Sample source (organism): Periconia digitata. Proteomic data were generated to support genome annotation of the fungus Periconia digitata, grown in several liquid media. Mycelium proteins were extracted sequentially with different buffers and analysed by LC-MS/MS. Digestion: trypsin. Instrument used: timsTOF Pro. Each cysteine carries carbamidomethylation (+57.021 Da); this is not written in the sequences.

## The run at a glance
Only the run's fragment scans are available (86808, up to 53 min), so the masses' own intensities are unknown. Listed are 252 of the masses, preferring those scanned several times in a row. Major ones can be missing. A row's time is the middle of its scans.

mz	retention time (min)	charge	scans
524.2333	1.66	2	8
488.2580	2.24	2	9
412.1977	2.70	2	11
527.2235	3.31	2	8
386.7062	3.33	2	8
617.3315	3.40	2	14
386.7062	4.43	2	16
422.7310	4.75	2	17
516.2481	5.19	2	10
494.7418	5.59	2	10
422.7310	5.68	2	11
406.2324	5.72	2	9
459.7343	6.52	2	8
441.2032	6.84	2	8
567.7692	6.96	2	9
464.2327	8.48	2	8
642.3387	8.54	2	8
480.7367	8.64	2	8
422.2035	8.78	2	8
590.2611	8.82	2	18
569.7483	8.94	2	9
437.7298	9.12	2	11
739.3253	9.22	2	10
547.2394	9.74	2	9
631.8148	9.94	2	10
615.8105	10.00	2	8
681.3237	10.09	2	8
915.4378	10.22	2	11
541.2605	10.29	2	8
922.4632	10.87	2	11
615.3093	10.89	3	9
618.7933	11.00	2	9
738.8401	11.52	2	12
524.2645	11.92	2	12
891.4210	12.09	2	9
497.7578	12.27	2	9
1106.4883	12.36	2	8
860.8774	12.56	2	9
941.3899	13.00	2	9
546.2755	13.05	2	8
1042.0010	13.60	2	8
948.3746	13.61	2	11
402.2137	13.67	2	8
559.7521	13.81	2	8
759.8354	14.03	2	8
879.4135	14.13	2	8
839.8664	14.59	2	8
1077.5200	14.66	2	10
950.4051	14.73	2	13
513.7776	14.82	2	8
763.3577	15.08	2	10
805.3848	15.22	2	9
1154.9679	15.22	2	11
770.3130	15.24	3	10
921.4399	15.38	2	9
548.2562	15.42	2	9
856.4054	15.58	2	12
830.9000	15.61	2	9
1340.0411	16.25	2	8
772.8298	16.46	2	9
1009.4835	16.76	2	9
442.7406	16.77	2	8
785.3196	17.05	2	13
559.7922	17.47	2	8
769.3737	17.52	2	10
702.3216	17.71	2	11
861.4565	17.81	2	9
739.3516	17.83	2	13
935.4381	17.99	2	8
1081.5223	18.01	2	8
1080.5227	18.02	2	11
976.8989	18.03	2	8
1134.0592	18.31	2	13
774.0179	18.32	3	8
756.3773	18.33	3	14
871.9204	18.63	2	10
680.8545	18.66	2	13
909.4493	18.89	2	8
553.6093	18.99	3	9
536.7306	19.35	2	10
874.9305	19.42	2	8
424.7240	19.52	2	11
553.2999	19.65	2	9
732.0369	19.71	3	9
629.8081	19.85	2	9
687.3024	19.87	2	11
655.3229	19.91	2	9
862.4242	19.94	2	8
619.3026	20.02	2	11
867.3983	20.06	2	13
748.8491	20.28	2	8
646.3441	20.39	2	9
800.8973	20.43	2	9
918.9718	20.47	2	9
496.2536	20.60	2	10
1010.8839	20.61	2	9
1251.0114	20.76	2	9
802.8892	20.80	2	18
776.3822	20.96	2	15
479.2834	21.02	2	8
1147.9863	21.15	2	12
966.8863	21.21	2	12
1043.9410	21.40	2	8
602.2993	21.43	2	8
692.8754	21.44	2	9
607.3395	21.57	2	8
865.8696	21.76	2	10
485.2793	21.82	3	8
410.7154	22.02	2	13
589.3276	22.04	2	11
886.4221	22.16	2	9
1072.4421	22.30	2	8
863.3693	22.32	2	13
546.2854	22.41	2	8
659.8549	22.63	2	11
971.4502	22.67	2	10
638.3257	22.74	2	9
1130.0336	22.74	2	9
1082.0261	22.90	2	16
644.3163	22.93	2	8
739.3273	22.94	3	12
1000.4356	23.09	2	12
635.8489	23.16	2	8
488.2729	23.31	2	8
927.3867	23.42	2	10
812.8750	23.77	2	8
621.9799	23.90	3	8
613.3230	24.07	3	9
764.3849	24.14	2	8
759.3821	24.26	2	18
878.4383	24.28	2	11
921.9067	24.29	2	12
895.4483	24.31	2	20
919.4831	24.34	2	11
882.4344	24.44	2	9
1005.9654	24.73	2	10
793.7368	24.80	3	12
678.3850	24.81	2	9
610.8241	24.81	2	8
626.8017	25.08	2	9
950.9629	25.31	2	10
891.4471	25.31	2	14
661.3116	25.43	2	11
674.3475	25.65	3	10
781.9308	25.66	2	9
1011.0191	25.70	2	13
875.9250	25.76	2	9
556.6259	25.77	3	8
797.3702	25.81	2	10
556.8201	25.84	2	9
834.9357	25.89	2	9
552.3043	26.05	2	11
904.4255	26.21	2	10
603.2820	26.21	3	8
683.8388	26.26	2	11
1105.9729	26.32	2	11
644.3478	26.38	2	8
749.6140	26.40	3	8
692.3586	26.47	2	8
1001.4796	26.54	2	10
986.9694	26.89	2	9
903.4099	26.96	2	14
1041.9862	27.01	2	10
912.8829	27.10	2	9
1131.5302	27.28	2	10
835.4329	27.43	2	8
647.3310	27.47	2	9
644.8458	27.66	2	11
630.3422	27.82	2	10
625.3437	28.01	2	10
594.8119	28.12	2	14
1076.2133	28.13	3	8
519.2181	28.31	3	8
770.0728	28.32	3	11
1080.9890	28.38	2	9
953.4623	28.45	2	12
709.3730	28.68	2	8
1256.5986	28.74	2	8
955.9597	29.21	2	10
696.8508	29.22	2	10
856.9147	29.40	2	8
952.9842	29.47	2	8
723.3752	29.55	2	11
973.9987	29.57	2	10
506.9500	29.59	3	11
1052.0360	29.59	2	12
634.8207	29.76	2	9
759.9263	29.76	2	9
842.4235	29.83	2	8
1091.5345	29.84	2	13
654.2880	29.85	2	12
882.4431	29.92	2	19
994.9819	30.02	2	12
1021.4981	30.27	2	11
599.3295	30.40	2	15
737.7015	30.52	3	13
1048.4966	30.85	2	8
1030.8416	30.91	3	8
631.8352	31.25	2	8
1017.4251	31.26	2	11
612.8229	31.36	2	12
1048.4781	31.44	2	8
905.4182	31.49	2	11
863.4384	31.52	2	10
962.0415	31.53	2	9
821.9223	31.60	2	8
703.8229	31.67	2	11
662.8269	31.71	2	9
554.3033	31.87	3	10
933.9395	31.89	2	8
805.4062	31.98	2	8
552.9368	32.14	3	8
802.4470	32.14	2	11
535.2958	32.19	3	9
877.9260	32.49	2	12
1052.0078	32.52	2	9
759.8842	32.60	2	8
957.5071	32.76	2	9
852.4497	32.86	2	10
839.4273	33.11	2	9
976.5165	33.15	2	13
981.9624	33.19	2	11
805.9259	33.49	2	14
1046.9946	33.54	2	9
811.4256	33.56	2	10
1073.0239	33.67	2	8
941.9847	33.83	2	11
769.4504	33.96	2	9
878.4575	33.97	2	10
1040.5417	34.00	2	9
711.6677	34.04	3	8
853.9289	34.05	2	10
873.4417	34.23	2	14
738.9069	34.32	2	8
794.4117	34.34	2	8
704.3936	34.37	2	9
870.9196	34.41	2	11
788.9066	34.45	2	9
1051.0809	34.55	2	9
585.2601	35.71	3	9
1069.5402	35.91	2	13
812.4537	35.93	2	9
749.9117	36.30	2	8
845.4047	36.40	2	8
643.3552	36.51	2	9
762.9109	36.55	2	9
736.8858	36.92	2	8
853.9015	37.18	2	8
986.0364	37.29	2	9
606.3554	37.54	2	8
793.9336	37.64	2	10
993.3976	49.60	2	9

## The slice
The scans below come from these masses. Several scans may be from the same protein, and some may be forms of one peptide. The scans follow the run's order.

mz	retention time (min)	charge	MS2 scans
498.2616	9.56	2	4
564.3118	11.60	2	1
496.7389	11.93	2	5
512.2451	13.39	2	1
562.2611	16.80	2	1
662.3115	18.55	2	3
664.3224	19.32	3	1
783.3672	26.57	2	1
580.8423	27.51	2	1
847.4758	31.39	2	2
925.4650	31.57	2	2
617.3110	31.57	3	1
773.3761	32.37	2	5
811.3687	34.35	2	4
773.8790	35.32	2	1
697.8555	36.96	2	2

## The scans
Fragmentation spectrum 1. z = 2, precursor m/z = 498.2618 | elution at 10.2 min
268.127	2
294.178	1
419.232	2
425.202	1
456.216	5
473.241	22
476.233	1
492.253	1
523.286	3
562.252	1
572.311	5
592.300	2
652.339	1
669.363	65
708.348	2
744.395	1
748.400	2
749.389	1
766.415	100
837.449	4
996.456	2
Annotation: 473.24 = y4 | 572.31 = y5 | 669.36 = y6 | 766.42 = y7 | 837.45 = y8 | 419.23 = y8++ | 523.29 = b6 | 456.22 = y4-NH3 | 652.34 = y6-NH3 | 748.40 = y7-H2O | 749.39 = y7-NH3 | 294.18 = int(PPV)
Leading candidate: SAAPPVPSNR
Confidence: 99%
Protein: 2-methylcitrate dehydratase (PDIGIT_LOCUS12293, A0A9W4UQH8)

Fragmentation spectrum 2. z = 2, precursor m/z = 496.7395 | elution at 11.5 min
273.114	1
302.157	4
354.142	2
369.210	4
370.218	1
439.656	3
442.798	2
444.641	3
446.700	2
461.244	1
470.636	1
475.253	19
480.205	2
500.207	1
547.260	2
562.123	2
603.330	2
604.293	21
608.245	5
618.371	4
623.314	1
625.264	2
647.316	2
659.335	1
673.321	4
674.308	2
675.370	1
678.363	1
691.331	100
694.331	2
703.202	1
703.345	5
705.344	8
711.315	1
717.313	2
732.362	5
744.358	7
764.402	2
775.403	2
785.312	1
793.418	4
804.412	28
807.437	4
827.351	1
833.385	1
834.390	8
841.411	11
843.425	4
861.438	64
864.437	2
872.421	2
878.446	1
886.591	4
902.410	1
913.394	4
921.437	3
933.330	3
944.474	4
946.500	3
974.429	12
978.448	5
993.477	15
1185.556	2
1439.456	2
Annotation: 475.25 = y4 | 604.29 = y5 | 691.33 = y6 | 804.41 = y7 | 861.44 = y8 | 302.16 = b3 | 717.31 = b7 | 673.32 = y6-H2O | 674.31 = y6-NH3 | 843.43 = y8-H2O | 500.21 = b5-H2O
Leading candidate: MGLSEAQTR
Confidence: 99%
Protein: 2-methylcitrate dehydratase (PDIGIT_LOCUS12293, A0A9W4UQH8)

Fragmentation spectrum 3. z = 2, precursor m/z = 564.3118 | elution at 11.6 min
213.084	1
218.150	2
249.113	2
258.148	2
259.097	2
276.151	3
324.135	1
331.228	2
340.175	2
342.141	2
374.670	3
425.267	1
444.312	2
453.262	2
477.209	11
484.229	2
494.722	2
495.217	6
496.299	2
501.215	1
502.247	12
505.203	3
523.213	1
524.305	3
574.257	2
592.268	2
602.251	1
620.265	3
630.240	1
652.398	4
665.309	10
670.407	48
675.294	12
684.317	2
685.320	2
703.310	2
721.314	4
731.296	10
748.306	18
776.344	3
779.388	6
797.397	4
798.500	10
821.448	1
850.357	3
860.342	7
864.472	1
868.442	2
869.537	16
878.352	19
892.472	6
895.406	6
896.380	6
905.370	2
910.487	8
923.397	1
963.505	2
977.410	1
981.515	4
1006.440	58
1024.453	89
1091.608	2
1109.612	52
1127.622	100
Annotation: 218.15 = y2 | 331.23 = y3 | 444.31 = y4 | 670.41 = y6 | 798.50 = y7 | 869.54 = y8 | 259.10 = b2 | 684.32 = b6 | 797.40 = b7 | 910.49 = b8 | 981.52 = b9 | 652.40 = y6-H2O | 779.39 = b7-H2O | 892.47 = b8-H2O | 963.51 = b9-H2O | 1127.62 = precursor
Leading candidate: EEAKPEILAK
Confidence: 99%
Protein: 2-methylcitrate dehydratase (PDIGIT_LOCUS12293, A0A9W4UQH8)

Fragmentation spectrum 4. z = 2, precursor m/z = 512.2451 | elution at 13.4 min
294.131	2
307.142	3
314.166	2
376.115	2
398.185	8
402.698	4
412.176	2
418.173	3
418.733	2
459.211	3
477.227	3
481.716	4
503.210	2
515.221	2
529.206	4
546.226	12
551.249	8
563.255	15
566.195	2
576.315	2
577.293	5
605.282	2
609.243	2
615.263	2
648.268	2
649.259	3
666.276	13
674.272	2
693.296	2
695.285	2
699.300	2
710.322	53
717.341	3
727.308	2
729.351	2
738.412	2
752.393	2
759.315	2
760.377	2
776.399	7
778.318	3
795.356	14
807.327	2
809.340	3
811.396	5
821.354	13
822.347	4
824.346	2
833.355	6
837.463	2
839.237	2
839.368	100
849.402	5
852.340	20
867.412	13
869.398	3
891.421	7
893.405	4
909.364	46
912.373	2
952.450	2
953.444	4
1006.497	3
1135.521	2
Annotation: 307.14 = y2 | 563.26 = y4 | 710.32 = y5 | 839.37 = y6 | 952.45 = y7 | 314.17 = b3 | 717.34 = b6 | 418.17 = y3-NH3 | 546.23 = y4-NH3 | 693.30 = y5-NH3 | 821.35 = y6-H2O | 822.35 = y6-NH3
Leading candidate: ALEFQQCK
Confidence: 99%
Protein: 2-methylcitrate dehydratase (PDIGIT_LOCUS12293, A0A9W4UQH8)

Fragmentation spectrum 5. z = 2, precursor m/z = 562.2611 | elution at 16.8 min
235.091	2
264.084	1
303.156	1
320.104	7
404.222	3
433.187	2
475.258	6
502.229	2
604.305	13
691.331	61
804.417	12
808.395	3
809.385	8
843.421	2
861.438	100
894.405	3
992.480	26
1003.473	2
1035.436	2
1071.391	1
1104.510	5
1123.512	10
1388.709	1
Compared with scan 2, this peptide measures about 131.04 Da heavier. Shared peaks include that scan's y4, y5, y6, y7 and y8.
Annotation: 404.22 = y3 | 475.26 = y4 | 604.31 = y5 | 691.33 = y6 | 804.42 = y7 | 861.44 = y8 | 992.48 = y9 | 320.10 = b3 | 433.19 = b4 | 843.42 = y8-H2O | 235.09 = a2 | 1123.51 = precursor
Leading candidate: MMGLSEAQTR
Confidence: 99%
Protein: 2-methylcitrate dehydratase (PDIGIT_LOCUS12293, A0A9W4UQH8)

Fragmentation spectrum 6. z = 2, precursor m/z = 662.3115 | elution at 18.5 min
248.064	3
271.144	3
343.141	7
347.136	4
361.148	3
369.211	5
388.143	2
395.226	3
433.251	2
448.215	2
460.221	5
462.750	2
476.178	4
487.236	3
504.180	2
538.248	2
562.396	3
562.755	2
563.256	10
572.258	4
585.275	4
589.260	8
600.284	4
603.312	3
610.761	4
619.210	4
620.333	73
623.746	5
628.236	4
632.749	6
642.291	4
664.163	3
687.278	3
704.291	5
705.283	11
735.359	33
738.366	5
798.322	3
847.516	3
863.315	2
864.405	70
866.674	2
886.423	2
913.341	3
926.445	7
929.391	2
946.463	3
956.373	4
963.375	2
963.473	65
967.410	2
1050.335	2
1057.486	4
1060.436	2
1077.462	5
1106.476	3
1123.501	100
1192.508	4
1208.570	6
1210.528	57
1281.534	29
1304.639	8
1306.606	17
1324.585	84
Annotation: 395.23 = y3 | 620.33 = y5 | 735.36 = y6 | 864.41 = y7 | 963.47 = y8 | 1123.50 = y9 | 1210.53 = y10 | 361.15 = b3 | 460.22 = b4 | 589.26 = b5 | 704.29 = b6 | 929.39 = b8 | 603.31 = y5-NH3 | 1106.48 = y9-NH3 | 1192.51 = y10-H2O | 343.14 = b3-H2O | 347.14 = int(SCV) | 476.18 = int(SCVE)
Leading candidate: ISCVEDPQFTK
Confidence: 99%
Protein: 2-methylcitrate dehydratase (PDIGIT_LOCUS12293, A0A9W4UQH8)

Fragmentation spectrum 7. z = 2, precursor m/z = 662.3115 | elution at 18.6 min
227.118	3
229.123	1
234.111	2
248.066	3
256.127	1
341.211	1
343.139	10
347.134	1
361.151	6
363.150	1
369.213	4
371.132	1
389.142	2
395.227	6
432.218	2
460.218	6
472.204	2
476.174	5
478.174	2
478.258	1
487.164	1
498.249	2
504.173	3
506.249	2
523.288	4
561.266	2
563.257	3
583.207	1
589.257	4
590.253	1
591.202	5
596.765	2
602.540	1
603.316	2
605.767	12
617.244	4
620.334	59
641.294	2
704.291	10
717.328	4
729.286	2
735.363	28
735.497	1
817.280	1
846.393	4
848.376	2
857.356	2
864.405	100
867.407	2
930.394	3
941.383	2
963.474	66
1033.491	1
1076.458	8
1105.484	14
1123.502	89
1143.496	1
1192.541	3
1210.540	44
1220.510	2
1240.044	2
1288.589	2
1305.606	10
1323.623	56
Same precursor as scan 6 and at about the same time. Shared peaks include scan 6's b6, y3, y5, y6, y7, y8, y9 and y10.
Annotation: 395.23 = y3 | 523.29 = y4 | 620.33 = y5 | 735.36 = y6 | 864.41 = y7 | 963.47 = y8 | 1123.50 = y9 | 1210.54 = y10 | 605.77 = y10++ | 361.15 = b3 | 460.22 = b4 | 589.26 = b5 | 704.29 = b6 | 1076.46 = b9 | 506.25 = y4-NH3 | 603.32 = y5-NH3 | 846.39 = y7-H2O | 1105.48 = y9-H2O | 1192.54 = y10-H2O | 596.77 = y10-H2O++ | 343.14 = b3-H2O | 561.27 = a5 | 1323.62 = precursor | 347.13 = int(SCV) | 504.17 = int(CVED)
Leading candidate: ISCVEDPQFTK
Confidence: 99%
Protein: 2-methylcitrate dehydratase (PDIGIT_LOCUS12293, A0A9W4UQH8)

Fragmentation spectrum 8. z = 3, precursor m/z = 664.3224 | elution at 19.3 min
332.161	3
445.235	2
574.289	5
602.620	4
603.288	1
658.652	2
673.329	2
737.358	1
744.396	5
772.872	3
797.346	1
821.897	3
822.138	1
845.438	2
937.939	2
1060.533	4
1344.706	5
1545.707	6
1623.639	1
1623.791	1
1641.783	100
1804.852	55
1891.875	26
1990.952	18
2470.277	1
Annotation: 574.29 = y5 | 744.40 = y7 | 845.44 = y8 | 1060.53 = y10 | 737.36 = y13++ | 772.87 = y14++ | 1641.78 = y15 | 1804.85 = y16 | 1891.88 = y17 | 1623.79 = y15-H2O | 937.94 = y17-NH3++ | 332.16 = b3-H2O | 658.65 = precursor-NH3+++ | 1990.95 = precursor
Leading candidate: VSYPAEFHSQTAVEAAQR
Confidence: 99%
Protein: 2-methylcitrate dehydratase (PDIGIT_LOCUS12293, A0A9W4UQH8)

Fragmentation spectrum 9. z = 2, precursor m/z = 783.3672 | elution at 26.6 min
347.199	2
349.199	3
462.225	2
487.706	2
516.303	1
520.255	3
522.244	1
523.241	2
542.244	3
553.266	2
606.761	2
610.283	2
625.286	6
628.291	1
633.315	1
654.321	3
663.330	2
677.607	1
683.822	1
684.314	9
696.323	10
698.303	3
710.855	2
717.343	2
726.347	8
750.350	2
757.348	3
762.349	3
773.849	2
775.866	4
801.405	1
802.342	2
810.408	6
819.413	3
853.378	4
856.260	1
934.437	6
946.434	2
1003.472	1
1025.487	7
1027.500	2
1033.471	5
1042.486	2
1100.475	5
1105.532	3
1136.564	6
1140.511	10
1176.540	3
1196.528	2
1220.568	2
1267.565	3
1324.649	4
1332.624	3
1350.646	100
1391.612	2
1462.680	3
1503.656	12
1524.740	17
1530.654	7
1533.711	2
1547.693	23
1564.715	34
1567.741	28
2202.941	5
Annotation: 347.20 = y3 | 462.23 = y4 | 625.29 = y5 | 696.32 = y6 | 1025.49 = y9 | 1140.51 = y10 | 1350.65 = y12 | 726.35 = y13++ | 628.29 = b6 | 757.35 = b7 | 1391.61 = b13 | 1332.62 = y12-H2O | 717.34 = y13-H2O++ | 523.24 = b5-H2O | 610.28 = b6-H2O | 853.38 = b8-NH3 | 542.24 = int(PIDSE)
Leading candidate: NTPIDSELAYDTAR
Confidence: 99%
Protein: 2-methylcitrate dehydratase (PDIGIT_LOCUS12293, A0A9W4UQH8)

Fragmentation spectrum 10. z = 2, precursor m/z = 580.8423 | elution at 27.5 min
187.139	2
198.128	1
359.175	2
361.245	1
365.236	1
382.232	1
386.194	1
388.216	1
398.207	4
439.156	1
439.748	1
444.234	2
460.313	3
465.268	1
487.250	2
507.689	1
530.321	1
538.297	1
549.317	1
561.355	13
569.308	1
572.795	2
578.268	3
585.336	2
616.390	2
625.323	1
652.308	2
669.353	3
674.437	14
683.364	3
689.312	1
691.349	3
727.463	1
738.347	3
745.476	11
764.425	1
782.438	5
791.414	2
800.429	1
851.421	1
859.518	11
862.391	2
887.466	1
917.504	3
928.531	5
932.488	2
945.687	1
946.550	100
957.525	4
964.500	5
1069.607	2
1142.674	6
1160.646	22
Annotation: 361.25 = y3 | 460.31 = y4 | 561.36 = y5 | 674.44 = y6 | 745.48 = y7 | 859.52 = y8 | 946.55 = y9 | 530.32 = y10++ | 487.25 = b5 | 727.46 = y7-H2O | 928.53 = y9-H2O | 465.27 = y9-NH3++ | 398.21 = b4-H2O | 683.36 = b7-H2O | 782.44 = b8-H2O
Leading candidate: TISNALTVTLK
Confidence: 99%
Protein: 2-methylcitrate dehydratase (PDIGIT_LOCUS12293, A0A9W4UQH8)
Likely also present: MVQILGMSQR (2+), giving 359.18 = b3 | 578.27 = y5 | 585.34 = b5 | 691.35 = y6 | 932.49 = y8

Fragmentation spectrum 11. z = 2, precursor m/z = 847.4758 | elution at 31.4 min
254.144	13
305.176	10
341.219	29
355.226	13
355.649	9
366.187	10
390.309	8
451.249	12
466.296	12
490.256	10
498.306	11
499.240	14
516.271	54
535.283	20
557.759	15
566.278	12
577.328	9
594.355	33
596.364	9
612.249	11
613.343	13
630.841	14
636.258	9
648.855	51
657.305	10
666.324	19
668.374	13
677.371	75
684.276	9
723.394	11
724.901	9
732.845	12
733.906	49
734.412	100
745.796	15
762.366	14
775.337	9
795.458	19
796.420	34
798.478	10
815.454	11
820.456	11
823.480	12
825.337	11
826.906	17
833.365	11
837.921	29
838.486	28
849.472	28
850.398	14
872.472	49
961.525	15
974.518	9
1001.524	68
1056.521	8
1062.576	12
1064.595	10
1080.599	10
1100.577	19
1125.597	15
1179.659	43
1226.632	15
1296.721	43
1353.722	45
Annotation: 305.18 = y3 | 516.27 = y5 | 815.45 = y8 | 872.47 = y9 | 1001.52 = y10 | 1100.58 = y11 | 1296.72 = y13 | 648.86 = y13++ | 1353.72 = y14 | 677.37 = y14++ | 733.91 = y15++ | 341.22 = b3 | 594.36 = b6 | 499.24 = y5-NH3 | 668.37 = y14-H2O++ | 724.90 = y15-H2O++ | 577.33 = b6-NH3 | 1062.58 = b11-NH3
Leading candidate: NILGPVVEGTVVPNGTK
Confidence: 99%
Protein: 2-methylcitrate dehydratase (PDIGIT_LOCUS12293, A0A9W4UQH8)

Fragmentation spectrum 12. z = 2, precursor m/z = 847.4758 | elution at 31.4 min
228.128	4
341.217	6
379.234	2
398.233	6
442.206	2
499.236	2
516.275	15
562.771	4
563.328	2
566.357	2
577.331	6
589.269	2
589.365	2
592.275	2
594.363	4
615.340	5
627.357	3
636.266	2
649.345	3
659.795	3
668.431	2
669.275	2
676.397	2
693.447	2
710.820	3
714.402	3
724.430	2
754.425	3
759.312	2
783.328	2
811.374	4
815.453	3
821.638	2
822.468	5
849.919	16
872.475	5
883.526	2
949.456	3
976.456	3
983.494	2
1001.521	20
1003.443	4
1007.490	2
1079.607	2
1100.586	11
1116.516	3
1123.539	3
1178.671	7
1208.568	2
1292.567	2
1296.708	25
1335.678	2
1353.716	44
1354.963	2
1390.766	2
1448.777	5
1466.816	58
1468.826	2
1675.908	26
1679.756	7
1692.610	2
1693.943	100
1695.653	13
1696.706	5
Same precursor as scan 11 and at about the same time. The peaks in common include that scan's b6, y5, y8, y9, y10, y11, y13 and y14.
Annotation: 516.28 = y5 | 615.34 = y6 | 714.40 = y7 | 815.45 = y8 | 872.48 = y9 | 1001.52 = y10 | 1100.59 = y11 | 1296.71 = y13 | 1353.72 = y14 | 1466.82 = y15 | 341.22 = b3 | 398.23 = b4 | 594.36 = b6 | 822.47 = b8 | 1079.61 = b11 | 1178.67 = b12 | 983.49 = y10-H2O | 1448.78 = y15-H2O | 577.33 = b6-NH3 | 676.40 = b7-NH3 | 1693.94 = precursor
Leading candidate: NILGPVVEGTVVPNGTK
Confidence: 99%
Protein: 2-methylcitrate dehydratase (PDIGIT_LOCUS12293, A0A9W4UQH8)

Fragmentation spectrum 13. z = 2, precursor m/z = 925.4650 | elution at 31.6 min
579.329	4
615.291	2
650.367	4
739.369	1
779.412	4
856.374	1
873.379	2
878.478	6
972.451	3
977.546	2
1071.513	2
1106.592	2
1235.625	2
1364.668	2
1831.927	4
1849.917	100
Annotation: 579.33 = y5 | 650.37 = y6 | 779.41 = y7 | 878.48 = y8 | 977.55 = y9 | 1106.59 = y10 | 1235.63 = y11 | 1364.67 = y12 | 739.37 = y13++ | 615.29 = b6 | 873.38 = b8 | 972.45 = b9 | 1071.51 = b10 | 1849.92 = precursor
Leading candidate: DGTVLEEEVVEAPLGHR
Confidence: 99%
Protein: 2-methylcitrate dehydratase (PDIGIT_LOCUS12293, A0A9W4UQH8)

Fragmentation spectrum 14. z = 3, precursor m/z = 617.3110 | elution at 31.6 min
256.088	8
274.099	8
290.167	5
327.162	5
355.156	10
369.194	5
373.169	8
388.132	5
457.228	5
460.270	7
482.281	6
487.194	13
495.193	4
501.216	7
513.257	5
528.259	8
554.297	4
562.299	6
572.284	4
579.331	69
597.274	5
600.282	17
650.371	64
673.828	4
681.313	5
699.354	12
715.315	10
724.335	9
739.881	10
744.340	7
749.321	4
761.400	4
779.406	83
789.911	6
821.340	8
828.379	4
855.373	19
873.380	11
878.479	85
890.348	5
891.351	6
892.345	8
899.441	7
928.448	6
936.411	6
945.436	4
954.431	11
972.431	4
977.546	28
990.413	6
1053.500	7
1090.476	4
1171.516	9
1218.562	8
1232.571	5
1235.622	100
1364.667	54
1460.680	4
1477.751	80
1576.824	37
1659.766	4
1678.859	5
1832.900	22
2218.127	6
Same neutral mass as scan 13, in a different charge state and at about the same time. The peaks in common include scan 13's b9, y5, y6, y7, y8, y9, y11 and y12.
Annotation: 369.19 = y3 | 482.28 = y4 | 579.33 = y5 | 290.17 = y5++ | 650.37 = y6 | 779.41 = y7 | 878.48 = y8 | 977.55 = y9 | 1235.62 = y11 | 1364.67 = y12 | 1477.75 = y13 | 1576.82 = y14 | 274.10 = b3 | 373.17 = b4 | 744.34 = b7 | 873.38 = b8 | 972.43 = b9 | 562.30 = y5-NH3 | 761.40 = y7-H2O | 673.83 = y12-H2O++ | 256.09 = b3-H2O | 355.16 = b4-H2O | 597.27 = b6-H2O | 855.37 = b8-H2O | 954.43 = b9-H2O | 1053.50 = b10-H2O | 388.13 = int(EEE) | 457.23 = int(EEVV) | 501.22 = int(LEEE)
Leading candidate: DGTVLEEEVVEAPLGHR
Confidence: 99%
Protein: 2-methylcitrate dehydratase (PDIGIT_LOCUS12293, A0A9W4UQH8)

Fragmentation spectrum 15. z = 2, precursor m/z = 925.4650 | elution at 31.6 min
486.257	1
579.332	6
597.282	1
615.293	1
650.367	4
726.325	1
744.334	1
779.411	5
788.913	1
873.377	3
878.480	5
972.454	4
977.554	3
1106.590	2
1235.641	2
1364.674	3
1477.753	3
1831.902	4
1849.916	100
The same precursor as scan 13 and at about the same time. Shared peaks include scan 13's y5, y6, y7, y8, y9, y10, y11 and y12.
Annotation: 579.33 = y5 | 650.37 = y6 | 779.41 = y7 | 878.48 = y8 | 977.55 = y9 | 1106.59 = y10 | 1235.64 = y11 | 1364.67 = y12 | 1477.75 = y13 | 788.91 = y14++ | 486.26 = b5 | 615.29 = b6 | 744.33 = b7 | 873.38 = b8 | 972.45 = b9 | 597.28 = b6-H2O | 726.33 = b7-H2O | 1849.92 = precursor
Leading candidate: DGTVLEEEVVEAPLGHR
Confidence: 99%
Protein: 2-methylcitrate dehydratase (PDIGIT_LOCUS12293, A0A9W4UQH8)

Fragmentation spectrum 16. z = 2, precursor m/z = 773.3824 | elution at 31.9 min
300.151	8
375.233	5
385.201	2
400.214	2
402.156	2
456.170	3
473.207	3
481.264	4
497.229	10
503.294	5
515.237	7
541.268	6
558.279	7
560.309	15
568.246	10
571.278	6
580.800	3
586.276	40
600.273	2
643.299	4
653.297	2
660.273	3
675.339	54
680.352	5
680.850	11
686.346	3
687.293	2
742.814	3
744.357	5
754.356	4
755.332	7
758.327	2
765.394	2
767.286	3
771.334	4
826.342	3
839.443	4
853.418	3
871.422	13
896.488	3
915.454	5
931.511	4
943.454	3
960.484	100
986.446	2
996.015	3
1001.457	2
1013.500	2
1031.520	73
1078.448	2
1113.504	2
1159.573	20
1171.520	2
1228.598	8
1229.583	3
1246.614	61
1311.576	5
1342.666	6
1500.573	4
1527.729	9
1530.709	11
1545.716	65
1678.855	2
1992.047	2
Annotation: 375.23 = y3 | 503.29 = y4 | 560.31 = y5 | 675.34 = y6 | 960.48 = y8 | 1031.52 = y9 | 1159.57 = y10 | 1246.61 = y11 | 680.35 = y12++ | 300.15 = b3 | 515.24 = b5 | 586.28 = b6 | 871.42 = b8 | 986.45 = b9 | 1171.52 = b11 | 943.45 = y8-NH3 | 1013.50 = y9-H2O | 571.28 = y10-H2O++ | 1228.60 = y11-H2O | 1229.58 = y11-NH3 | 1342.67 = y12-NH3 | 497.23 = b5-H2O | 754.36 = b7-H2O | 755.33 = b7-NH3 | 853.42 = b8-H2O | 558.28 = a6 | 400.21 = int(AISQ) | 473.21 = int(SQAW)
Leading candidate: DAISQAWVDGQSLR
Confidence: 99%
Protein: 2-methylcitrate dehydratase (PDIGIT_LOCUS12293, A0A9W4UQH8)

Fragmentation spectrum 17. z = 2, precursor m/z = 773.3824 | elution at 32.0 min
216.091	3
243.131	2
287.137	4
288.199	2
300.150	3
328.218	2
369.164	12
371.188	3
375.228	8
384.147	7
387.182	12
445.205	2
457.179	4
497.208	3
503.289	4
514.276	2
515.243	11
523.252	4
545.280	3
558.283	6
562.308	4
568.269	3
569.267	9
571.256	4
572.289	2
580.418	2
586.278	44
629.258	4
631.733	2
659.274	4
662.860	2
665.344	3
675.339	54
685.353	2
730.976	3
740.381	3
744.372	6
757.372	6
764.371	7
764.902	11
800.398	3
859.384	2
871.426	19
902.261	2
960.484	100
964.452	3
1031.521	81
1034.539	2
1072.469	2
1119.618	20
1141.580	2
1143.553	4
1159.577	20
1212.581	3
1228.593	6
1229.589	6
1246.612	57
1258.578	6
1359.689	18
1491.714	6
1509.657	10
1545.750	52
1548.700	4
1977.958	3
Same precursor as scan 16 and at about the same time. Recurring here: scan 16's b8, y3, y4, y6, y8, y9, y10 and y11.
Annotation: 288.20 = y2 | 375.23 = y3 | 503.29 = y4 | 675.34 = y6 | 960.48 = y8 | 1031.52 = y9 | 1159.58 = y10 | 1246.61 = y11 | 1359.69 = y12 | 300.15 = b3 | 387.18 = b4 | 515.24 = b5 | 586.28 = b6 | 871.43 = b8 | 757.37 = y7-NH3 | 1141.58 = y10-H2O | 1228.59 = y11-H2O | 1229.59 = y11-NH3 | 568.27 = b6-H2O | 558.28 = a6 | 764.37 = precursor-H2O++ | 1545.75 = precursor
Leading candidate: DAISQAWVDGQSLR
Confidence: 99%
Protein: 2-methylcitrate dehydratase (PDIGIT_LOCUS12293, A0A9W4UQH8)

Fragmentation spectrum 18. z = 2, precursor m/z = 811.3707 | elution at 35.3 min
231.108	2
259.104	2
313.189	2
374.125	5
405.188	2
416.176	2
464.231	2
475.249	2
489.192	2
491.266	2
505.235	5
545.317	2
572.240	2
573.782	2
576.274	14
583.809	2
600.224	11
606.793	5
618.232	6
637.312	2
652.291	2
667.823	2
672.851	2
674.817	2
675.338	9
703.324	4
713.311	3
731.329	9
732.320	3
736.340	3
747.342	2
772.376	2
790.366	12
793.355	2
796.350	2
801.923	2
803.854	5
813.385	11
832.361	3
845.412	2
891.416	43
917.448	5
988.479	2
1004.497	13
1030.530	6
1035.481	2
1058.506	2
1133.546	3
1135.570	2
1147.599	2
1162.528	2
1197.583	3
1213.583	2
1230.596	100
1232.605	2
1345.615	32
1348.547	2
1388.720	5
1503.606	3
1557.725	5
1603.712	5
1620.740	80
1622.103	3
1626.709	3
Annotation: 505.24 = y4 | 576.27 = y5 | 675.34 = y6 | 790.37 = y7 | 891.42 = y8 | 1004.50 = y9 | 1133.55 = y10 | 1230.60 = y11 | 1345.62 = y12 | 489.19 = b4 | 618.23 = b5 | 731.33 = b6 | 832.36 = b7 | 606.79 = y11-H2O++ | 259.10 = b2-H2O | 374.13 = b3-H2O | 600.22 = b5-H2O | 713.31 = b6-H2O | 703.32 = a6
Leading candidate: EFDPEITDVASYVH
Confidence: 99%
Protein: 2-methylcitrate dehydratase (PDIGIT_LOCUS12293, A0A9W4UQH8)

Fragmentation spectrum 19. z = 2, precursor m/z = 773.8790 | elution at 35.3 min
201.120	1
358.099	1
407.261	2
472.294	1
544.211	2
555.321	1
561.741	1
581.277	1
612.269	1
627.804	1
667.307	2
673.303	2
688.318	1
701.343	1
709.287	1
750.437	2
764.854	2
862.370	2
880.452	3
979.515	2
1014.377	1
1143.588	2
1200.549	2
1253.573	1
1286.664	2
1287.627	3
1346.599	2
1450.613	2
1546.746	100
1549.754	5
Annotation: 407.26 = y3 | 880.45 = y7 | 979.52 = y8 | 667.31 = b6 | 1253.57 = b11 | 1546.75 = precursor
Leading candidate: PYGSYVMENVLFK
Confidence: 90%
Protein: 2-methylcitrate dehydratase (PDIGIT_LOCUS12293, A0A9W4UQH8)

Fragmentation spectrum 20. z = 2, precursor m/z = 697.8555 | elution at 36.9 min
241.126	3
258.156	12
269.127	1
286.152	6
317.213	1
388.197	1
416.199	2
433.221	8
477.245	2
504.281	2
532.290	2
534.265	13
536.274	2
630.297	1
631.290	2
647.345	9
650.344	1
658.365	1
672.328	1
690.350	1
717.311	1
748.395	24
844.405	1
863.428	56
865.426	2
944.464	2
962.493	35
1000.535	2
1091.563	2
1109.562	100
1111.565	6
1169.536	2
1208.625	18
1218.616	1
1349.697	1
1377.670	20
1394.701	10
Annotation: 317.21 = y3 | 477.25 = y4 | 534.27 = y5 | 647.35 = y6 | 748.40 = y7 | 863.43 = y8 | 962.49 = y9 | 1109.56 = y10 | 1208.63 = y11 | 286.15 = b2 | 433.22 = b3 | 532.29 = b4 | 944.46 = y9-H2O | 1091.56 = y10-H2O | 258.16 = a2 | 1394.70 = precursor
Leading candidate: WVFVDTLGCGLK
Confidence: 99%
Protein: 2-methylcitrate dehydratase (PDIGIT_LOCUS12293, A0A9W4UQH8)

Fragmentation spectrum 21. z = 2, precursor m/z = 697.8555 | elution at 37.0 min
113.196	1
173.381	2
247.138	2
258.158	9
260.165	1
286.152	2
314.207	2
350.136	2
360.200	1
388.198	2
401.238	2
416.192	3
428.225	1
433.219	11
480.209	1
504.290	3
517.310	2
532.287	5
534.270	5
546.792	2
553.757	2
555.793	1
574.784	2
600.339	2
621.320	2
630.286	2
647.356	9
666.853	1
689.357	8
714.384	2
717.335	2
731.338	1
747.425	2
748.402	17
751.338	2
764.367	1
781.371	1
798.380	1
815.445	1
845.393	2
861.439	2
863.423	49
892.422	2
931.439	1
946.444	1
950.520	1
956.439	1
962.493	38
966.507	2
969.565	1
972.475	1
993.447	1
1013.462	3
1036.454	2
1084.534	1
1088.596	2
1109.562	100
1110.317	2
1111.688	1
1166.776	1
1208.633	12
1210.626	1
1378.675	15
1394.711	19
The same precursor as scan 20 and at about the same time. Shared peaks include scan 20's b4, y5, y6, y7, y8, y9, y10 and y11.
Annotation: 534.27 = y5 | 647.36 = y6 | 748.40 = y7 | 863.42 = y8 | 962.49 = y9 | 1109.56 = y10 | 1208.63 = y11 | 286.15 = b2 | 433.22 = b3 | 532.29 = b4 | 861.44 = b7 | 258.16 = a2 | 689.36 = precursor-NH3++ | 1394.71 = precursor
Leading candidate: WVFVDTLGCGLK
Confidence: 99%
Protein: 2-methylcitrate dehydratase (PDIGIT_LOCUS12293, A0A9W4UQH8)

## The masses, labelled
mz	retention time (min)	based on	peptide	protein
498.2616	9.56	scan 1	SAAPPVPSNR	2-methylcitrate dehydratase (A0A9W4UQH8)
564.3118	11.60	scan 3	EEAKPEILAK	2-methylcitrate dehydratase (A0A9W4UQH8)
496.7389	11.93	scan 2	MGLSEAQTR	2-methylcitrate dehydratase (A0A9W4UQH8)
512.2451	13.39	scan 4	ALEFQQCK	2-methylcitrate dehydratase (A0A9W4UQH8)
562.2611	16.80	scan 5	MMGLSEAQTR	2-methylcitrate dehydratase (A0A9W4UQH8)
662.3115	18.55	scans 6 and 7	ISCVEDPQFTK	2-methylcitrate dehydratase (A0A9W4UQH8)
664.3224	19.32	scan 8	VSYPAEFHSQTAVEAAQR	2-methylcitrate dehydratase (A0A9W4UQH8)
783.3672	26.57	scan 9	NTPIDSELAYDTAR	2-methylcitrate dehydratase (A0A9W4UQH8)
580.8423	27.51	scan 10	TISNALTVTLK	2-methylcitrate dehydratase (A0A9W4UQH8)
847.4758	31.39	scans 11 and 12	NILGPVVEGTVVPNGTK	2-methylcitrate dehydratase (A0A9W4UQH8)
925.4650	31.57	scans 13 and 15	DGTVLEEEVVEAPLGHR	2-methylcitrate dehydratase (A0A9W4UQH8)
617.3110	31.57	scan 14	DGTVLEEEVVEAPLGHR	2-methylcitrate dehydratase (A0A9W4UQH8)
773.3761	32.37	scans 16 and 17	DAISQAWVDGQSLR	2-methylcitrate dehydratase (A0A9W4UQH8)
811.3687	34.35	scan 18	EFDPEITDVASYVH	2-methylcitrate dehydratase (A0A9W4UQH8)
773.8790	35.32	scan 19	PYGSYVMENVLFK	2-methylcitrate dehydratase (A0A9W4UQH8)
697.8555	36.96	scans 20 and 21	WVFVDTLGCGLK	2-methylcitrate dehydratase (A0A9W4UQH8)

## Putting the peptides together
- Scans 1, 2, 3, 4, 5, 6, 7, 8, 9, 10, 11, 12, 13, 14, 15, 16, 17, 18, 19, 20 and 21: 15 peptides of 2-methylcitrate dehydratase (PDIGIT_LOCUS12293, A0A9W4UQH8). These scans cover residues 60-134, 249-272, 335-365, 449-459, 468-495 and 499-508 of its 552 residues.